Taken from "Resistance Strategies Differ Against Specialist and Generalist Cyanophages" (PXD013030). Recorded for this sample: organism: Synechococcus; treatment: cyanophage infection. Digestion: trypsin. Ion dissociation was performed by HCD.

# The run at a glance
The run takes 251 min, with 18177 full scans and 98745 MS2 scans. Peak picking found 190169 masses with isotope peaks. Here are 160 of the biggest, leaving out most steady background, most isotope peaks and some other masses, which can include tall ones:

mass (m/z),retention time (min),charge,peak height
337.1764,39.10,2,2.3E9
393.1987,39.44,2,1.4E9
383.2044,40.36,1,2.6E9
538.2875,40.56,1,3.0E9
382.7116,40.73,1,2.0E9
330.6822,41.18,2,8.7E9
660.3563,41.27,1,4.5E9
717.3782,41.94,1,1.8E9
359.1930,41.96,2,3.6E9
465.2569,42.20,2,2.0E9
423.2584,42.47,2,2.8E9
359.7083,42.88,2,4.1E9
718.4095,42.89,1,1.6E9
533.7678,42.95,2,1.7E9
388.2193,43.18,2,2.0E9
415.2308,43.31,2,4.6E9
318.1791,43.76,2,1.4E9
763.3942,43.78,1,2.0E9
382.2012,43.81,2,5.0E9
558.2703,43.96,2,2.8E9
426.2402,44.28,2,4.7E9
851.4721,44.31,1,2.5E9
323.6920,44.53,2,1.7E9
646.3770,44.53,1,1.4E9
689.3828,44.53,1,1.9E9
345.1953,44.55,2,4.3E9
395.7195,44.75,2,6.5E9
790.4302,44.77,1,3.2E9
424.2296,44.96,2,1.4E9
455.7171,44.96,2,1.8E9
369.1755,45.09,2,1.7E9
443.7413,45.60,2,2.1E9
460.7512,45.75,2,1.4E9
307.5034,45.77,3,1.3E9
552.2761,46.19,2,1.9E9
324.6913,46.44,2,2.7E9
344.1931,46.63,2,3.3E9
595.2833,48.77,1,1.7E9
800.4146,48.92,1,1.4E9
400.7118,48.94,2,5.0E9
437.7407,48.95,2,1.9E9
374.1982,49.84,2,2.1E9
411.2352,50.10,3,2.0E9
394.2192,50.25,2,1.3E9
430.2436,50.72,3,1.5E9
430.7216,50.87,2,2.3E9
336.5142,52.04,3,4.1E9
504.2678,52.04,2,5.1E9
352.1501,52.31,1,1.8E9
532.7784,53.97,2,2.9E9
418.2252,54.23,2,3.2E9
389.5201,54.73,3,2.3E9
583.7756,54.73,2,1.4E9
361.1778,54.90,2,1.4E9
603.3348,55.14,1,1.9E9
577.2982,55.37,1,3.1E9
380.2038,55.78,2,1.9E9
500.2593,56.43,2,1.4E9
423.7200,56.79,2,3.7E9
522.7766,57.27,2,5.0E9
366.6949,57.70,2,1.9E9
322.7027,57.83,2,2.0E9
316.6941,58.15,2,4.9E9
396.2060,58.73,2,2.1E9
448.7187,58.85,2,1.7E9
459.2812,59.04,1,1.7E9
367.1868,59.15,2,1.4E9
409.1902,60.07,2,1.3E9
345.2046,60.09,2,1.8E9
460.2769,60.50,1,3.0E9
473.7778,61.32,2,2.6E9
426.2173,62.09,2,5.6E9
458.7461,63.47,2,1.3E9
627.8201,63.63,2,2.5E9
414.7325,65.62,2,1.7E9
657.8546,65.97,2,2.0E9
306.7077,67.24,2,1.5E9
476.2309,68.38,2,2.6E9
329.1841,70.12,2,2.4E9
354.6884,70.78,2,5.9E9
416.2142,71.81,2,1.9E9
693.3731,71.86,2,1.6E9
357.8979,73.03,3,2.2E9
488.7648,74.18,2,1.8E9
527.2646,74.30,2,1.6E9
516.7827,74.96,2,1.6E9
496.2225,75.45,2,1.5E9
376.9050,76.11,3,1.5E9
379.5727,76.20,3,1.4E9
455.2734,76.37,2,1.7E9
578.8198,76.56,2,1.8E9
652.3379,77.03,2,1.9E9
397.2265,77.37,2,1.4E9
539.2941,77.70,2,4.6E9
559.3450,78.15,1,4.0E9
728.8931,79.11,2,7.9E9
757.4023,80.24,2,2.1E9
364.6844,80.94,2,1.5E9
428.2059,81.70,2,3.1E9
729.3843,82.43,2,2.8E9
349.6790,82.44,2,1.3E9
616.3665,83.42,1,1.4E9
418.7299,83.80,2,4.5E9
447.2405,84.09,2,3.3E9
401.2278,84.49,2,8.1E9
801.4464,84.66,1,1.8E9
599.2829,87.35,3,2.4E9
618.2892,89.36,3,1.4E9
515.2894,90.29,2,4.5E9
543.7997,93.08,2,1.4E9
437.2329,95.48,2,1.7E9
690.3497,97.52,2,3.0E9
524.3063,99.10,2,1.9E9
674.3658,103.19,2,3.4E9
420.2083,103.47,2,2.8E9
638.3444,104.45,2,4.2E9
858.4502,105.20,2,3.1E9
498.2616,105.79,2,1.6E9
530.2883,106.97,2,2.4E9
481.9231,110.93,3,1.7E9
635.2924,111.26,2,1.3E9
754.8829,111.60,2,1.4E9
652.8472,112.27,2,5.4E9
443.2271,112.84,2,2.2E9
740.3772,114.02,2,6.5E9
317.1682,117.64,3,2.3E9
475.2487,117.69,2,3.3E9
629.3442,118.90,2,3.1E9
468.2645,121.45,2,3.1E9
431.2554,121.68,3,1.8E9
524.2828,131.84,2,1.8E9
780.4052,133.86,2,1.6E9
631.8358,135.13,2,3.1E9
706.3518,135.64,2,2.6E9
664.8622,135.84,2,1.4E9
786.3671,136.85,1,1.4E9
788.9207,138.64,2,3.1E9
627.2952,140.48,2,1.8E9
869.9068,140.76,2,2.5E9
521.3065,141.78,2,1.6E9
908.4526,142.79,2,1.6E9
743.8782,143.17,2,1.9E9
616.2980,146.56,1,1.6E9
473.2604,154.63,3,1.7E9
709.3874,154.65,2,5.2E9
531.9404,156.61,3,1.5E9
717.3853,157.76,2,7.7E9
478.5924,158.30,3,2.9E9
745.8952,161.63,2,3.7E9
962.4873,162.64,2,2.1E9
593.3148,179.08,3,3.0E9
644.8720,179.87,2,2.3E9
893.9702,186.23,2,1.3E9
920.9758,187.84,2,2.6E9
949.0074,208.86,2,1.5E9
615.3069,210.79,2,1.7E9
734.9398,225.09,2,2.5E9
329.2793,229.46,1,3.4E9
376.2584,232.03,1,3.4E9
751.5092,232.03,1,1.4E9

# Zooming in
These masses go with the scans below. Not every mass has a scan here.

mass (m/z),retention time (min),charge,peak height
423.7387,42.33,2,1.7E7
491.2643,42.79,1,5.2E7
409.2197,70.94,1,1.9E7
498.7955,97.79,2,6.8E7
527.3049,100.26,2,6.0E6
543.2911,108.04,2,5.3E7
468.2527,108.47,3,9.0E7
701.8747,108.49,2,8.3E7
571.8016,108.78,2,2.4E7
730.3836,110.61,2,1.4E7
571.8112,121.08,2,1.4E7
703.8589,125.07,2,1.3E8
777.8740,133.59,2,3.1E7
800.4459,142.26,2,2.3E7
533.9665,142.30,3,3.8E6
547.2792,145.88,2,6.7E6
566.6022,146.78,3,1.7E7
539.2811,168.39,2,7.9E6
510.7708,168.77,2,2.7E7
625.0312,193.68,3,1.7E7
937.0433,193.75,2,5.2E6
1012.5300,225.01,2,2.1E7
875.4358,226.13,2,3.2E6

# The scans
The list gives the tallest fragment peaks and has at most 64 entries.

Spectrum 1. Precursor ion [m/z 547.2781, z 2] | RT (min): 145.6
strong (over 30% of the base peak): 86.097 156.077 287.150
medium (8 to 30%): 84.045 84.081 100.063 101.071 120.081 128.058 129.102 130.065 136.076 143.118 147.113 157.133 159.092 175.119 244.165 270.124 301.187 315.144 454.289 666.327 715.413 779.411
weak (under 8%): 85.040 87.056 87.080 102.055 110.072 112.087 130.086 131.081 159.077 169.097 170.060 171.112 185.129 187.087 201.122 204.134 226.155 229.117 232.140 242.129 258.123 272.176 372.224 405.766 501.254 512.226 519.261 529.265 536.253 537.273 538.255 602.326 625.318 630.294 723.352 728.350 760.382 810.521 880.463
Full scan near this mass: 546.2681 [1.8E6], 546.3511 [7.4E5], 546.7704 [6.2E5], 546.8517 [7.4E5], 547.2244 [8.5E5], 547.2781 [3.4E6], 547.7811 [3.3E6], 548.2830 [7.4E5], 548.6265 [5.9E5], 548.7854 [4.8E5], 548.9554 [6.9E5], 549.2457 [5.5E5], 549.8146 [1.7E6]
Best match: [+57.0215]-AWLFM[+15.9949]GAPK
Confidence: likely
Peaks accounted for: 84.081 (immonium K-NH3), 86.097 (immonium L/I), 101.071 (a1), 120.081 (immonium F), 129.102 (y1-H2O), 130.086 (y1-NH3), 147.113 (y1), 159.092 (immonium W), 169.097 (internal AP), 226.155 (y2-H2O), 244.165 (y2), 287.150 (a2), 315.144 (b2), 372.224 (y4), 519.261 (y5), 602.326 (y6-CH4SO), 666.327 (y6), 715.413 (y7-CH4SO), 779.411 (y7)

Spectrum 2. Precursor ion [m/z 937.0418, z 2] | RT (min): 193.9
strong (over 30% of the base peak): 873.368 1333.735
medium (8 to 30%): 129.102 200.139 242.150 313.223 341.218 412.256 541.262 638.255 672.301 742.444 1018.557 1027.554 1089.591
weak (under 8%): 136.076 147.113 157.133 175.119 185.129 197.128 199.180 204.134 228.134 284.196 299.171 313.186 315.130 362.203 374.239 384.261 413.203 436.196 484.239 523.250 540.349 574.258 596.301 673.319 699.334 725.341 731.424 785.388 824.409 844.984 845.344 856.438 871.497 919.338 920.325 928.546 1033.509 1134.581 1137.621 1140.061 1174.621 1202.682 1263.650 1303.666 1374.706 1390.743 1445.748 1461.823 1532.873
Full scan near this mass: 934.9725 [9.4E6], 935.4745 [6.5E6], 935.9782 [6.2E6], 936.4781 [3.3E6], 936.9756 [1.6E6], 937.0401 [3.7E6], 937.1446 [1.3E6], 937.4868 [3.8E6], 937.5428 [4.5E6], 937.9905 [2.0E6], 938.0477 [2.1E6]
Best match: AIGVAKPVSILVESFGTGK
Confidence: near certain
Peaks accounted for: 129.102 (y1-H2O), 147.113 (y1), 157.133 (a2), 185.129 (b2), 204.134 (y2), 228.134 (internal GVA), 242.150 (b3), 313.223 (a4), 341.218 (b4), 362.203 (y4), 384.261 (a5), 412.256 (b5), 540.349 (b6), 596.301 (y6), 725.341 (y7), 731.424 (y14++), 824.409 (y8), 844.984 (y17++), 1137.621 (y11), 1333.735 (y13), 1461.823 (y14), 1532.873 (y15)

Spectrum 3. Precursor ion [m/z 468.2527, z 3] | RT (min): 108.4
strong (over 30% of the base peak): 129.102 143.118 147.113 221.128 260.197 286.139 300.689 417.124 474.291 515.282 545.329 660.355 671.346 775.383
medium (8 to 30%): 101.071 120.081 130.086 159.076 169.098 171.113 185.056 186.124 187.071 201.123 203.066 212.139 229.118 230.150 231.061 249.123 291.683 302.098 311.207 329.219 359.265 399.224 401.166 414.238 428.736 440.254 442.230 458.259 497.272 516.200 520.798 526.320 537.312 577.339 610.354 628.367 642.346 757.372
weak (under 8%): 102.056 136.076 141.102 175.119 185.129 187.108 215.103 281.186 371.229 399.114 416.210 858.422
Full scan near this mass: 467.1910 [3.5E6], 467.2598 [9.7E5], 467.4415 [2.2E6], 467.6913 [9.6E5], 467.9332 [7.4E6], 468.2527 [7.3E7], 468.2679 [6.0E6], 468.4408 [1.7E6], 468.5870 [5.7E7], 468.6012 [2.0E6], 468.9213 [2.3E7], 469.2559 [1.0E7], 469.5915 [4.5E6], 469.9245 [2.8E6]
Best match: TKVEGIDDADVLK
Confidence: near certain
Peaks accounted for: 102.056 (immonium E), 129.102 (y1-H2O), 130.086 (y1-NH3), 143.118 (internal GI-CO), 147.113 (y1), 159.076 (internal EG-CO), 171.113 (internal GI), 187.071 (internal EG), 187.108 (internal DV-CO), 201.123 (internal VE-CO), 203.066 (internal DD-CO), 212.139 (b2-H2O), 215.103 (internal DV), 229.118 (internal VE), 230.150 (b2), 231.061 (internal DD), 260.197 (y2), 286.139 (internal VEG), 302.098 (internal DDA), 311.207 (b3-H2O), 329.219 (b3), 359.265 (y3), 399.224 (internal VEGI), 401.166 (internal GIDD), 414.238 (internal KVEG), 417.124 (internal DDAD), 440.254 (b4-H2O), 458.259 (b4), 474.291 (y4), 497.272 (b5-H2O), 515.282 (b5), 545.329 (y5), 610.354 (b6-H2O), 628.367 (b6), 642.346 (y6-H2O), 660.355 (y6), 757.372 (y7-H2O), 775.383 (y7), 858.422 (b8)

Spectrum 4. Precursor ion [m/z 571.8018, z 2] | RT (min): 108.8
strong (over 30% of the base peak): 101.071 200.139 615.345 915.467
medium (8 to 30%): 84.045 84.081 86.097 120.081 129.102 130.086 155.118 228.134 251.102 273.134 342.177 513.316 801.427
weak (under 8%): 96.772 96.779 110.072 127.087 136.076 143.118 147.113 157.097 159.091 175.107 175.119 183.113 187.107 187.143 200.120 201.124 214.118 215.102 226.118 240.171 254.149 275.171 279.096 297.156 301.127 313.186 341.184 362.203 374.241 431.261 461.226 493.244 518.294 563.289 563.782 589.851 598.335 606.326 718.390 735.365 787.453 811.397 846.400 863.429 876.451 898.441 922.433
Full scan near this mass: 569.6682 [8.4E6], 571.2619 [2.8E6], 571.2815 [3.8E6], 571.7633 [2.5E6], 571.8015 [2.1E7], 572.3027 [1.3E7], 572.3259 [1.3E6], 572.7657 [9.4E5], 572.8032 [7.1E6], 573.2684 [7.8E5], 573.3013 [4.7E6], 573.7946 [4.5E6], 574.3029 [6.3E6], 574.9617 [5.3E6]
Best match: [+57.0215]-AVNWPSGVGAK
Confidence: likely
Peaks accounted for: 84.081 (immonium K-NH3), 101.071 (a1), 129.102 (y1-H2O), 130.086 (y1-NH3), 147.113 (y1), 157.097 (internal GV), 159.091 (immonium W), 200.139 (a2), 201.124 (y2-NH3), 214.118 (internal VN), 228.134 (b2), 273.134 (internal NW-CO), 275.171 (y3), 301.127 (internal NW), 341.184 (internal PSGV), 342.177 (b3), 374.241 (y4), 431.261 (y5), 518.294 (y6), 563.289 (parent-NH3++), 615.345 (y7), 801.427 (y8), 898.441 (y9-NH3), 915.467 (y9)

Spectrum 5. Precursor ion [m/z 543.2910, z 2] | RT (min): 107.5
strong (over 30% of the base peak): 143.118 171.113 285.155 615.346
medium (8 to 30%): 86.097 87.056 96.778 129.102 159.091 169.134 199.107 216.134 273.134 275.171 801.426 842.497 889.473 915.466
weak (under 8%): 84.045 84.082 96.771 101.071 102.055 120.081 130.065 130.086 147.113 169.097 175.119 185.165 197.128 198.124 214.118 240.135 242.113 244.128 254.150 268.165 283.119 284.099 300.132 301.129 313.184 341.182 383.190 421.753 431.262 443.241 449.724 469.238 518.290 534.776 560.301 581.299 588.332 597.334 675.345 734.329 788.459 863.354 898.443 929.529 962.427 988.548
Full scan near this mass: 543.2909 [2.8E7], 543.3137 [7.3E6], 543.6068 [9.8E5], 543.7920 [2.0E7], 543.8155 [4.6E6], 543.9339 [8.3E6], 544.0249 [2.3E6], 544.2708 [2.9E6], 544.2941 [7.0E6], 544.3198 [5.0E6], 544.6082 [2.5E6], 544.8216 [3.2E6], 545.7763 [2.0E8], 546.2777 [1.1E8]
Best match: AVNWPSGVGAK
Confidence: near certain
Peaks accounted for: 84.082 (immonium K-NH3), 87.056 (immonium N), 129.102 (y1-H2O), 130.086 (y1-NH3), 143.118 (a2), 147.113 (y1), 159.091 (immonium W), 171.113 (b2), 214.118 (internal VN), 216.134 (y5++), 242.113 (internal PSG), 244.128 (internal SGV), 273.134 (internal NW-CO), 275.171 (y3), 285.155 (b3), 301.129 (internal NW), 341.182 (internal PSGV), 431.262 (y5), 449.724 (y9-NH3++), 469.238 (internal PSGVGA), 518.290 (y6), 534.776 (parent-NH3++), 597.334 (y7-H2O), 615.346 (y7), 801.426 (y8), 898.443 (y9-NH3), 915.466 (y9)

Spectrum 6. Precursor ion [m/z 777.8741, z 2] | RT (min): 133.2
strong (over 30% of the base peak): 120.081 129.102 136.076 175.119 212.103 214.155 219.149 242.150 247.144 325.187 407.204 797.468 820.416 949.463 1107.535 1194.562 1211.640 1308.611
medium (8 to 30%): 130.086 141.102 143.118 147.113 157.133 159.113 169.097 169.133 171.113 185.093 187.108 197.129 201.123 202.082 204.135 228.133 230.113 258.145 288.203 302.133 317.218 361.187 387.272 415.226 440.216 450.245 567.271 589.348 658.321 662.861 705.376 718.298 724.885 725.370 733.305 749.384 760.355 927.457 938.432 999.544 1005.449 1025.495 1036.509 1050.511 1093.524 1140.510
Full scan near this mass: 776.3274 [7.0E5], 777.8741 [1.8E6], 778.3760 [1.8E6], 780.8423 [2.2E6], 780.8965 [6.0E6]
Best match: FVNSGTEAC[+57.0215]MAVLR
Confidence: near certain
Peaks accounted for: 120.081 (immonium F), 175.119 (y1), 219.149 (a2), 247.144 (b2), 288.203 (y2), 302.133 (internal TEA), 361.187 (b3), 387.272 (y3), 589.348 (y5), 718.298 (b7-NH3), 749.384 (y6), 820.416 (y7), 949.463 (y8), 1050.511 (y9), 1107.535 (y10), 1194.562 (y11), 1308.611 (y12)

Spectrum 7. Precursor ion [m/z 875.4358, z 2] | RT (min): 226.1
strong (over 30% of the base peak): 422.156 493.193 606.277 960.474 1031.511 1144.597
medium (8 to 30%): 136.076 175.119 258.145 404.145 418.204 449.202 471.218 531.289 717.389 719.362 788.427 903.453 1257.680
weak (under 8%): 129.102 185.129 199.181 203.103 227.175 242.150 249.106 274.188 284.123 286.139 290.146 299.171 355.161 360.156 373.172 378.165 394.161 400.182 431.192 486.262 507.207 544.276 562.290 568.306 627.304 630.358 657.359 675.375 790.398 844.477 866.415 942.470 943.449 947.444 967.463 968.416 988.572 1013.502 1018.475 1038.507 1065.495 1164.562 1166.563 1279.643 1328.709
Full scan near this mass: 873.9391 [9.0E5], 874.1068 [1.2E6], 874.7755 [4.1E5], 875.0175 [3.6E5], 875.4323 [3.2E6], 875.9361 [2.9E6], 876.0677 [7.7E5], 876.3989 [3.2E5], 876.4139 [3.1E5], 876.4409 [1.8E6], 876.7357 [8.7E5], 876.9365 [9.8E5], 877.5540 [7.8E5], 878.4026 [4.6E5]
Best match: [+57.0215]-DLNAIQATGWFSDVR
Confidence: likely
Competing matches: D[+57.0215]LNAIQATGWFSDVR, long shot
The peaks do not settle the modification site.
Peaks accounted for, assuming the first: 175.119 (y1), 258.145 (a2), 274.188 (y2), 286.139 (b2), 400.182 (b3), 471.218 (b4), 866.415 (y7), 967.463 (y8), 1038.507 (y9), 1166.563 (y10), 1279.643 (y11)

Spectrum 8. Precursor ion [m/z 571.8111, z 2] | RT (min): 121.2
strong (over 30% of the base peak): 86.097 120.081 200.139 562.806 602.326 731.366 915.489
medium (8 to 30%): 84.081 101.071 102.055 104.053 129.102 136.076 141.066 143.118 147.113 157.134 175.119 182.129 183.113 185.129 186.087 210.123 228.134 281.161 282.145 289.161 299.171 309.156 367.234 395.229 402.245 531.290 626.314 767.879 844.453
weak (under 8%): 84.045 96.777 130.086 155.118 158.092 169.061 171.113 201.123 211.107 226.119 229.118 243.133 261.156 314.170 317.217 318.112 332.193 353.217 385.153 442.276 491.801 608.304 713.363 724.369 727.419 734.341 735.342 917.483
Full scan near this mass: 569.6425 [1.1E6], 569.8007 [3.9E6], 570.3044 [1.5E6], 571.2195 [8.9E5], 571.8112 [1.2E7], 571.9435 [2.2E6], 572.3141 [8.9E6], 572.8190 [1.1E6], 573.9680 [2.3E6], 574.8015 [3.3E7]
Best match: QVALEAELGGR
Confidence: near certain
Peaks accounted for: 84.045 (immonium E-H2O), 86.097 (immonium L/I), 101.071 (a1), 102.055 (immonium E), 143.118 (internal VA-CO), 157.134 (internal AL-CO), 158.092 (y1-NH3), 171.113 (internal VA), 175.119 (y1), 185.129 (internal AL), 200.139 (a2), 210.123 (b2-H2O), 211.107 (b2-NH3), 228.134 (b2), 243.133 (internal LE), 281.161 (b3-H2O), 282.145 (b3-NH3), 289.161 (y3), 299.171 (b3), 314.170 (internal ALE), 395.229 (b4-NH3), 402.245 (y4), 531.290 (y5), 562.806 (parent-H2O++), 602.326 (y6), 713.363 (y7-H2O), 731.366 (y7), 844.453 (y8), 915.489 (y9)

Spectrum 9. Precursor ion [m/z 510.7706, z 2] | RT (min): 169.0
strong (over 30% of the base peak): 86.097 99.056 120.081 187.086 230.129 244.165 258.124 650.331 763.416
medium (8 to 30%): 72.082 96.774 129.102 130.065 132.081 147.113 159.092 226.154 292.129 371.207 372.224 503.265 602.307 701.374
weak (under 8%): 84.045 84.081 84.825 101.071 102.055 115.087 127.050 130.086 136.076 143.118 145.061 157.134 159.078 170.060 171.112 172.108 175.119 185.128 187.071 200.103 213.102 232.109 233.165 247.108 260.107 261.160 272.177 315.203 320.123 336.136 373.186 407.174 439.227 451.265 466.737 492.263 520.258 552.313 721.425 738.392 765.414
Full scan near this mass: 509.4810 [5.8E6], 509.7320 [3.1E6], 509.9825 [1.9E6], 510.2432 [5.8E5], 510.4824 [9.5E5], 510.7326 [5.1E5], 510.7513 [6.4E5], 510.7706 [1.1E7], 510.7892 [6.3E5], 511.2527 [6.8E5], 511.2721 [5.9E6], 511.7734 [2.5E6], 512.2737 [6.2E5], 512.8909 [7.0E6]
Best match: AWLFMGAPK
Confidence: near certain
Peaks accounted for: 84.081 (immonium K-NH3), 86.097 (immonium L/I), 120.081 (immonium F), 129.102 (y1-H2O), 130.086 (y1-NH3), 147.113 (y1), 159.092 (immonium W), 226.154 (y2-H2O), 230.129 (a2), 233.165 (internal LF-CO), 244.165 (y2), 258.124 (b2), 260.107 (internal MGA), 261.160 (internal LF), 315.203 (y3), 336.136 (internal FMG), 371.207 (b3), 372.224 (y4), 407.174 (internal FMGA), 466.737 (y8-NH3++), 503.265 (y5), 650.331 (y6), 763.416 (y7)

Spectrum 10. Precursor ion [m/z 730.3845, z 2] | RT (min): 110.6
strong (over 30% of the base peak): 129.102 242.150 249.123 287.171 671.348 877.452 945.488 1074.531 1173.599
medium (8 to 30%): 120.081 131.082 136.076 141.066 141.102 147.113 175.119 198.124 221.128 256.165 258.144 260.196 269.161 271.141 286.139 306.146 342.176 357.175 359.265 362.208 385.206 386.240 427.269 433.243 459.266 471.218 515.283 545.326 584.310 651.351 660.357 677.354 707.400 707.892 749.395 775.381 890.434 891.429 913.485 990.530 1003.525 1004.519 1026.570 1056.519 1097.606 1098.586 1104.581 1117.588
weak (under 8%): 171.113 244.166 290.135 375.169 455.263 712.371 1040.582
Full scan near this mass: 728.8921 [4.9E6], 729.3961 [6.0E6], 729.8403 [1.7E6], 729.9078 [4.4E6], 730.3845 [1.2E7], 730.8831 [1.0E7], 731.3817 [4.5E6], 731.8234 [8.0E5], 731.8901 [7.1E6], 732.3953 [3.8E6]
Against scan 3, the neutral mass is about 57.02 Da heavier. Recurring here: that scan's y1, y2, y3, y5, y6 and y7. Moved by the same mass: scan 3's b2 to 287.171, b3 to 386.240, b4 to 515.283.
Best match: [+57.0215]-TKVEGIDDADVLK
Confidence: very likely
Peaks accounted for: 129.102 (y1-H2O), 131.082 (a1), 147.113 (y1), 260.196 (y2), 269.161 (b2-H2O), 286.139 (internal VEG), 287.171 (b2), 359.265 (y3), 386.240 (b3), 515.283 (b4), 545.326 (y5), 651.351 (y12++), 660.357 (y6), 775.381 (y7), 945.488 (y9), 1056.519 (y10-H2O), 1074.531 (y10), 1173.599 (y11)

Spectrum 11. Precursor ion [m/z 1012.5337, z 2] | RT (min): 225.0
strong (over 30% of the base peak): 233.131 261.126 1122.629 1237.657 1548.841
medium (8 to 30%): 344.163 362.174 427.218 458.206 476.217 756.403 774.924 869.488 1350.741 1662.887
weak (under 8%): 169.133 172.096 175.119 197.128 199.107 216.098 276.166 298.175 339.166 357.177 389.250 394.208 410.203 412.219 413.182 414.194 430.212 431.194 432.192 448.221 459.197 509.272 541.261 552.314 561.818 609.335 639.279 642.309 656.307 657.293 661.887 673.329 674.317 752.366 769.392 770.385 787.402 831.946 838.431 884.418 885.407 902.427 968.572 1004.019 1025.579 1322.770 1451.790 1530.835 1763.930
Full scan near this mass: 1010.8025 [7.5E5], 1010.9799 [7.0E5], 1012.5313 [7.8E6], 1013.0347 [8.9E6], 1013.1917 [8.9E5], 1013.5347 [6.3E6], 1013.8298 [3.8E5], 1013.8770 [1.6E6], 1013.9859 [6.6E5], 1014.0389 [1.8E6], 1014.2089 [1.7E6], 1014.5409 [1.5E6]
Best match: M[+15.9949]ITNPTLDPGVIFGYLTR
Confidence: near certain
Peaks accounted for: 175.119 (y1), 197.128 (b2-CH4SO), 199.107 (internal PT), 216.098 (internal TN), 233.131 (a2), 261.126 (b2), 276.166 (y2), 298.175 (b3-CH4SO), 344.163 (b3-H2O), 362.174 (b3), 389.250 (y3), 412.219 (b4-CH4SO), 427.218 (internal PTLD), 448.221 (a4), 458.206 (b4-H2O), 476.217 (b4), 509.272 (b5-CH4SO), 552.314 (y4), 561.818 (y10++), 609.335 (y5), 656.307 (b6-H2O), 657.293 (b6-NH3), 674.317 (b6), 756.403 (y6), 769.392 (b7-H2O), 774.924 (y14++), 787.402 (b7), 831.946 (y15++), 838.431 (b8-CH4SO), 869.488 (y7), 884.418 (b8-H2O), 885.407 (b8-NH3), 902.427 (b8), 1004.019 (parent-NH3++), 1025.579 (y9), 1122.629 (y10), 1237.657 (y11), 1350.741 (y12), 1451.790 (y13), 1530.835 (y14-H2O), 1548.841 (y14), 1662.887 (y15), 1763.930 (y16)

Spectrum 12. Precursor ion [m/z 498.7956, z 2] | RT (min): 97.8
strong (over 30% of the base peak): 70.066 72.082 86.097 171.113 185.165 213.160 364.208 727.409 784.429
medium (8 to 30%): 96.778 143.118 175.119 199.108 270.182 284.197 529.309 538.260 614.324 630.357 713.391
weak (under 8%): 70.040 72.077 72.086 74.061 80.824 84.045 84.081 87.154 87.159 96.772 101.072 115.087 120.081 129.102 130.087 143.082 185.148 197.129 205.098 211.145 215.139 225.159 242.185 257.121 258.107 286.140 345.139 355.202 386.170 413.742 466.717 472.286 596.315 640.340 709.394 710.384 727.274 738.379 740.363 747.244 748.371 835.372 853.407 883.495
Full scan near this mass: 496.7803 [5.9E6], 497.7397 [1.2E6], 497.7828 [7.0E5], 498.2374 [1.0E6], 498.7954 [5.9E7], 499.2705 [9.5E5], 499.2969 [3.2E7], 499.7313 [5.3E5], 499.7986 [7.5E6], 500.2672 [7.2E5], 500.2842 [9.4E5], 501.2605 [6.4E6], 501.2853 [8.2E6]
Best match: LVAVDPVGAR
Confidence: very likely
Peaks accounted for: 70.066 (immonium P), 72.082 (immonium V), 86.097 (immonium L/I), 143.118 (internal VA-CO), 171.113 (internal VA), 175.119 (y1), 185.165 (a2), 197.129 (internal PV), 213.160 (b2), 270.182 (internal VAV), 284.197 (b3), 286.140 (internal AVD), 596.315 (y6-H2O), 614.324 (y6), 713.391 (y7), 784.429 (y8), 883.495 (y9)

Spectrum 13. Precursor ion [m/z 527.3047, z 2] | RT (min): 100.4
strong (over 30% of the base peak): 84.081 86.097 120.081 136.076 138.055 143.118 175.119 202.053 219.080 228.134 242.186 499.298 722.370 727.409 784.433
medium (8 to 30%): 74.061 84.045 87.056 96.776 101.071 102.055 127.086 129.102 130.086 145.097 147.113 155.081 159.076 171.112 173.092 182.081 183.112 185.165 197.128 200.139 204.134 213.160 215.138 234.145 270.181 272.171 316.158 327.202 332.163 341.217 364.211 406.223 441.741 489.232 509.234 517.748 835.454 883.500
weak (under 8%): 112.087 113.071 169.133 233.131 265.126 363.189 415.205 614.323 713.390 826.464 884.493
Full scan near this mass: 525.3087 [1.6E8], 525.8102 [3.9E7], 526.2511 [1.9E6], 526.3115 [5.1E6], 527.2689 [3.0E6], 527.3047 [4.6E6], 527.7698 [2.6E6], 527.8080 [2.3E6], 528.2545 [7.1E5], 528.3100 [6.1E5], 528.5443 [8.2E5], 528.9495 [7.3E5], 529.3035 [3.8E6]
Against scan 12, the neutral mass is about 57.02 Da heavier. Recurring here: scan 12's y1, y6, y7, y8 and y9. Shifted by that mass: that scan's b2 to 270.181, b3 to 341.217.
Best match: [+57.0215]-LVAVDPVGAR
Confidence: very likely
Peaks accounted for: 86.097 (immonium L/I), 112.087 (immonium R-NH3), 143.118 (a1), 171.112 (b1), 175.119 (y1), 228.134 (internal VGA), 242.186 (a2), 270.181 (b2), 341.217 (b3), 499.298 (y5), 614.323 (y6), 713.390 (y7), 784.433 (y8), 883.500 (y9)

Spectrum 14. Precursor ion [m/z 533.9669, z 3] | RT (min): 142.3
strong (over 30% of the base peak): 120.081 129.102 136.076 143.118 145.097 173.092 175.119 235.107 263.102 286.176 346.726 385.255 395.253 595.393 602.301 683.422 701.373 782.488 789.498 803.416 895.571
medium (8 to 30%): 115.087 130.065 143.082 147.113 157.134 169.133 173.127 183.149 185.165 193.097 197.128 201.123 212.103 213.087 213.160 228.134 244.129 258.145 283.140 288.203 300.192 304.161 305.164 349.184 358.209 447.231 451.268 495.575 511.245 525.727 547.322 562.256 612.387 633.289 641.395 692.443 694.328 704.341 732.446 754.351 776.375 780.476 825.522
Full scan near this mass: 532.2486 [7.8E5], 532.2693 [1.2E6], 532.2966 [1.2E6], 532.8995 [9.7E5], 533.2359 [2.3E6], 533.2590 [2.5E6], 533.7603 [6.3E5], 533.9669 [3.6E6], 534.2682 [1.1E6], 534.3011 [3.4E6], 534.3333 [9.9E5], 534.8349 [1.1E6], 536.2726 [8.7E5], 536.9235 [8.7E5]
Best match: TAALDGPGQPPPLPIR
Confidence: near certain
Peaks accounted for: 145.097 (a2), 173.092 (b2), 175.119 (y1), 212.103 (internal GPG), 244.129 (b3), 283.140 (internal PGQ), 288.203 (y2), 346.726 (y6++), 385.255 (y3), 395.253 (y7++), 511.245 (b6-H2O), 595.393 (y5), 692.443 (y6), 789.498 (y7)

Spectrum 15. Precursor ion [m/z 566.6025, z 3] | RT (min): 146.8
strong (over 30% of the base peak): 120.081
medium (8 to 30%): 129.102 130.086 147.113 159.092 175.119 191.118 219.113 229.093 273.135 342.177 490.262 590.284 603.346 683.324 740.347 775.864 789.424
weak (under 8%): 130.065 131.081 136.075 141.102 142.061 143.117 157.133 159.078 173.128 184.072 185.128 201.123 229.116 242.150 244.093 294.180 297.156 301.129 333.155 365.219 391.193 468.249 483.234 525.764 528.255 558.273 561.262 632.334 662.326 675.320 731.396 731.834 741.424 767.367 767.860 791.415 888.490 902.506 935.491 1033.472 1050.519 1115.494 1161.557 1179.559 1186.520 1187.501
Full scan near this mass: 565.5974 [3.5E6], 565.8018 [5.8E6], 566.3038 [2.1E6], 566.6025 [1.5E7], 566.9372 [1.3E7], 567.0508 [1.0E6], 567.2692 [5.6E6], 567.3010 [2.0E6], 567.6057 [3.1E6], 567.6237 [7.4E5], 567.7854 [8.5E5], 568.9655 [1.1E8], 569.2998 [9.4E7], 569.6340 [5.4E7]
Best match: FANWEDGDRIEAFK
Confidence: near certain
Peaks accounted for: 120.081 (immonium F), 129.102 (y1-H2O), 130.086 (y1-NH3), 147.113 (y1), 159.092 (immonium W), 191.118 (a2), 219.113 (b2), 273.135 (internal NW-CO), 294.180 (y2), 301.129 (internal NW), 333.155 (b3), 365.219 (y3), 468.249 (y8++), 525.764 (y9++), 590.284 (y10++), 683.324 (y11++), 731.834 (y12-NH3++), 740.347 (y12++), 775.864 (y13++), 935.491 (y8), 1050.519 (y9), 1161.557 (y10-H2O), 1179.559 (y10), 1186.520 (b10-H2O), 1187.501 (b10-NH3)

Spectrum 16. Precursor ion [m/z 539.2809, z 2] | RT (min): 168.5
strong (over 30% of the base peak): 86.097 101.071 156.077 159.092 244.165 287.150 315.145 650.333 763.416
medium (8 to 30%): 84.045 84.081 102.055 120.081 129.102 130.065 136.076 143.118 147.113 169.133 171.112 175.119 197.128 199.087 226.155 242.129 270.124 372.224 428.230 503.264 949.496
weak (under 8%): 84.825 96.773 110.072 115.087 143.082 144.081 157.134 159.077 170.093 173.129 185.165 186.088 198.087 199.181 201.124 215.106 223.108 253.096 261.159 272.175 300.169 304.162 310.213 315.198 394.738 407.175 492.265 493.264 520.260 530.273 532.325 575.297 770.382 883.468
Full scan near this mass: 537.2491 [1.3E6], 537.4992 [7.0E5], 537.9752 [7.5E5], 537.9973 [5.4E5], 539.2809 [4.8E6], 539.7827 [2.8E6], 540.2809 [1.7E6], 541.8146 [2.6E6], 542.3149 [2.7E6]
Relative to scan 9, the neutral mass is about 57.02 Da heavier. Recurring here: scan 9's y1, y2, y4, y5, y6 and y7. Moved by the same mass: scan 9's b2 to 315.145, b3 to 428.230.
Best match: [+57.0215]-AWLFMGAPK
Confidence: very likely
Peaks accounted for: 84.081 (immonium K-NH3), 86.097 (immonium L/I), 101.071 (a1), 120.081 (immonium F), 129.102 (y1-H2O), 147.113 (y1), 159.092 (immonium W), 226.155 (y2-H2O), 244.165 (y2), 261.159 (internal LF), 272.175 (internal WL-CO), 287.150 (a2), 300.169 (internal WL), 315.145 (b2), 372.224 (y4), 407.175 (internal FMGA), 428.230 (b3), 503.264 (y5), 530.273 (parent-H2O++), 575.297 (b4), 650.333 (y6), 763.416 (y7), 949.496 (y8)

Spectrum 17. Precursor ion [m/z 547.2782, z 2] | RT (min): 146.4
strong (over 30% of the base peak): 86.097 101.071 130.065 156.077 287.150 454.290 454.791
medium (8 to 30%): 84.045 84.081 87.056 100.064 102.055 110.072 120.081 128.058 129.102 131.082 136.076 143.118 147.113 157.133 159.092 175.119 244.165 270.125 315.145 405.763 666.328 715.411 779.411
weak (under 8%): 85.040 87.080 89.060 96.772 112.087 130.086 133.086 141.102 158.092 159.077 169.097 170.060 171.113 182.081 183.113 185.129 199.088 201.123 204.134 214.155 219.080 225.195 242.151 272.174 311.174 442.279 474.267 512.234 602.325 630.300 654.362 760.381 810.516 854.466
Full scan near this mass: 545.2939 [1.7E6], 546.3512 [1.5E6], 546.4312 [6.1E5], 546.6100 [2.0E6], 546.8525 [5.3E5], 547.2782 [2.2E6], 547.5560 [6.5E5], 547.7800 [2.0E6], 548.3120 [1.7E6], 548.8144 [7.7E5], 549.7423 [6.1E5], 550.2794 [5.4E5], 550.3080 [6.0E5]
Against scan 16, the neutral mass is about 15.99 Da heavier. The peaks in common include scan 16's b2, y1 and y2. Shifted by that mass: that scan's y6 to 666.328, y7 to 779.411.
Best match: [+57.0215]-AWLFM[+15.9949]GAPK
Confidence: toss-up
Peaks accounted for: 84.081 (immonium K-NH3), 86.097 (immonium L/I), 101.071 (a1), 120.081 (immonium F), 129.102 (y1-H2O), 130.086 (y1-NH3), 147.113 (y1), 159.092 (immonium W), 244.165 (y2), 287.150 (a2), 315.145 (b2), 602.325 (y6-CH4SO), 666.328 (y6), 715.411 (y7-CH4SO), 779.411 (y7)

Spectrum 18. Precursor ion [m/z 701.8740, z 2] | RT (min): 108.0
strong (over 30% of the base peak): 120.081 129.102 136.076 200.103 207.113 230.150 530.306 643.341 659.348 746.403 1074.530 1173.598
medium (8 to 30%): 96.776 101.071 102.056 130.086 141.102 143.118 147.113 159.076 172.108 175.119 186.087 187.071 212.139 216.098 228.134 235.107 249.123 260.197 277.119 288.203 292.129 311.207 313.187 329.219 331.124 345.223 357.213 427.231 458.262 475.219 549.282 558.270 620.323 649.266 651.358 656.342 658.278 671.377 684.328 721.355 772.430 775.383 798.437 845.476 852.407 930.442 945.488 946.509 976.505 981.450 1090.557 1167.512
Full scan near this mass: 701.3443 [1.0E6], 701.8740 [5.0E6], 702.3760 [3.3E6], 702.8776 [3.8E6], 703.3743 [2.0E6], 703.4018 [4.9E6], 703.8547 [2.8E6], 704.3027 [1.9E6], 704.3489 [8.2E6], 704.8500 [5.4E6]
The same neutral mass as scan 3, at another charge and at about the same time. Shared peaks include scan 3's b2, b3, b4, y1, y2 and y7.
Best match: TKVEGIDDADVLK
Confidence: near certain
Peaks accounted for: 102.056 (immonium E), 129.102 (y1-H2O), 130.086 (y1-NH3), 147.113 (y1), 212.139 (b2-H2O), 230.150 (b2), 260.197 (y2), 311.207 (b3-H2O), 329.219 (b3), 357.213 (internal KVE), 458.262 (b4), 775.383 (y7), 945.488 (y9), 1074.530 (y10), 1173.598 (y11)

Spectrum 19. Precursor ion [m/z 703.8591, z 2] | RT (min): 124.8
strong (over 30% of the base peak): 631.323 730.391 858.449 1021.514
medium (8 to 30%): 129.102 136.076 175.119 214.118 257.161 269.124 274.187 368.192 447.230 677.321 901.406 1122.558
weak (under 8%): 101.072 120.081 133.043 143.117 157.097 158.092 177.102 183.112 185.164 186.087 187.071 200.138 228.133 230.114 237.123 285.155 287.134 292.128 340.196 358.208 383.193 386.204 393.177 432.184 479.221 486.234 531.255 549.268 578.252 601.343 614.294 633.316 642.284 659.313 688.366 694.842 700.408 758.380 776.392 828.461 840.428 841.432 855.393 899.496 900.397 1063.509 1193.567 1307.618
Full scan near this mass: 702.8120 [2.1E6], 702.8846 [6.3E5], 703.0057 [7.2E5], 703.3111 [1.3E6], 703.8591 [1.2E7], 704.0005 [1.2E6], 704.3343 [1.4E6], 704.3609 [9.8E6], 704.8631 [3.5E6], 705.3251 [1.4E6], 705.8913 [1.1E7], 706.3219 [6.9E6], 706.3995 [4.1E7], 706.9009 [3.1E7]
Best match: VGGATYQVPMEVR
Confidence: near certain
Peaks accounted for: 101.072 (immonium Q), 129.102 (a2), 136.076 (immonium Y), 157.097 (b2), 158.092 (y1-NH3), 175.119 (y1), 186.087 (internal GGA), 200.138 (internal QV-CO), 214.118 (b3), 228.133 (internal QV), 230.114 (internal GAT), 257.161 (y2-NH3), 274.187 (y2), 285.155 (b4), 287.134 (internal GGAT), 292.128 (internal YQ), 358.208 (a5), 368.192 (b5-H2O), 386.204 (b5), 393.177 (internal TYQ), 531.255 (b6-H2O), 549.268 (b6), 614.294 (y5-NH3), 631.323 (y5), 659.313 (b7-H2O), 677.321 (b7), 730.391 (y6), 758.380 (b8-H2O), 776.392 (b8), 858.449 (y7), 1021.514 (y8), 1122.558 (y9)

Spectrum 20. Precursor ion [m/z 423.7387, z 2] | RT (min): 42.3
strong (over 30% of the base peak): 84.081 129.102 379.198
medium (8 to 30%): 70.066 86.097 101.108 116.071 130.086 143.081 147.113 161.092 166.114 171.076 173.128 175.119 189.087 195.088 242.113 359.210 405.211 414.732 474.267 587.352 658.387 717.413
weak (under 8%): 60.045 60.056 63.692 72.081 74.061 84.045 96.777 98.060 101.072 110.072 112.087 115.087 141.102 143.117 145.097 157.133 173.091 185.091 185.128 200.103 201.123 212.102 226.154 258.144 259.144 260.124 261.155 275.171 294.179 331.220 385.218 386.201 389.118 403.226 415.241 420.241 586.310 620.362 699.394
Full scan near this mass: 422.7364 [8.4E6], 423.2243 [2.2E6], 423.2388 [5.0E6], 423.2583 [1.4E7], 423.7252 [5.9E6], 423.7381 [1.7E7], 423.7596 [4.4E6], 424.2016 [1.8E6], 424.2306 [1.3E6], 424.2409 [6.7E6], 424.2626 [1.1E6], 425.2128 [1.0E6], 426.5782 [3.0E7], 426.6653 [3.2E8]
Best match: STAIAQQK
Confidence: near certain
Peaks accounted for: 60.045 (a1), 74.061 (immonium T), 84.045 (immonium Q-NH3), 84.081 (immonium K-NH3), 86.097 (immonium L/I), 101.072 (immonium Q), 101.108 (immonium K), 129.102 (y1-H2O), 130.086 (y1-NH3), 147.113 (y1), 161.092 (a2), 171.076 (b2-H2O), 189.087 (b2), 242.113 (b3-H2O), 258.144 (y2-NH3), 260.124 (b3), 275.171 (y2), 294.179 (y5++), 385.218 (y3-H2O), 386.201 (y3-NH3), 403.226 (y3), 414.732 (parent-H2O++), 474.267 (y4), 587.352 (y5), 658.387 (y6)

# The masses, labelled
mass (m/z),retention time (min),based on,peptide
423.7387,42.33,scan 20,STAIAQQK
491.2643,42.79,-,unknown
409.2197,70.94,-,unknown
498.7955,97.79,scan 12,LVAVDPVGAR
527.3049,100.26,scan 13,[+57.0215]-LVAVDPVGAR
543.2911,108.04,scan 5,AVNWPSGVGAK
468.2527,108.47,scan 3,TKVEGIDDADVLK
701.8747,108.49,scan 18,TKVEGIDDADVLK
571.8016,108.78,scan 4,[+57.0215]-AVNWPSGVGAK (uncertain)
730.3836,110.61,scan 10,[+57.0215]-TKVEGIDDADVLK
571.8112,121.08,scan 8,QVALEAELGGR
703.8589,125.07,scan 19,VGGATYQVPMEVR
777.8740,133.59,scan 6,FVNSGTEAC[+57.0215]MAVLR
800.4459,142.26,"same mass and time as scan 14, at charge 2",TAALDGPGQPPPLPIR
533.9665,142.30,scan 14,TAALDGPGQPPPLPIR
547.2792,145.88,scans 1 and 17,[+57.0215]-AWLFM[+15.9949]GAPK (uncertain)
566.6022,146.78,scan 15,FANWEDGDRIEAFK
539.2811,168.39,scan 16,[+57.0215]-AWLFMGAPK
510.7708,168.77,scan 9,AWLFMGAPK
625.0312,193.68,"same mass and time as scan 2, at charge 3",AIGVAKPVSILVESFGTGK
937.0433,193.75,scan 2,AIGVAKPVSILVESFGTGK
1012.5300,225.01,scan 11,M[+15.9949]ITNPTLDPGVIFGYLTR
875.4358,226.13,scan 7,[+57.0215]-DLNAIQATGWFSDVR (uncertain)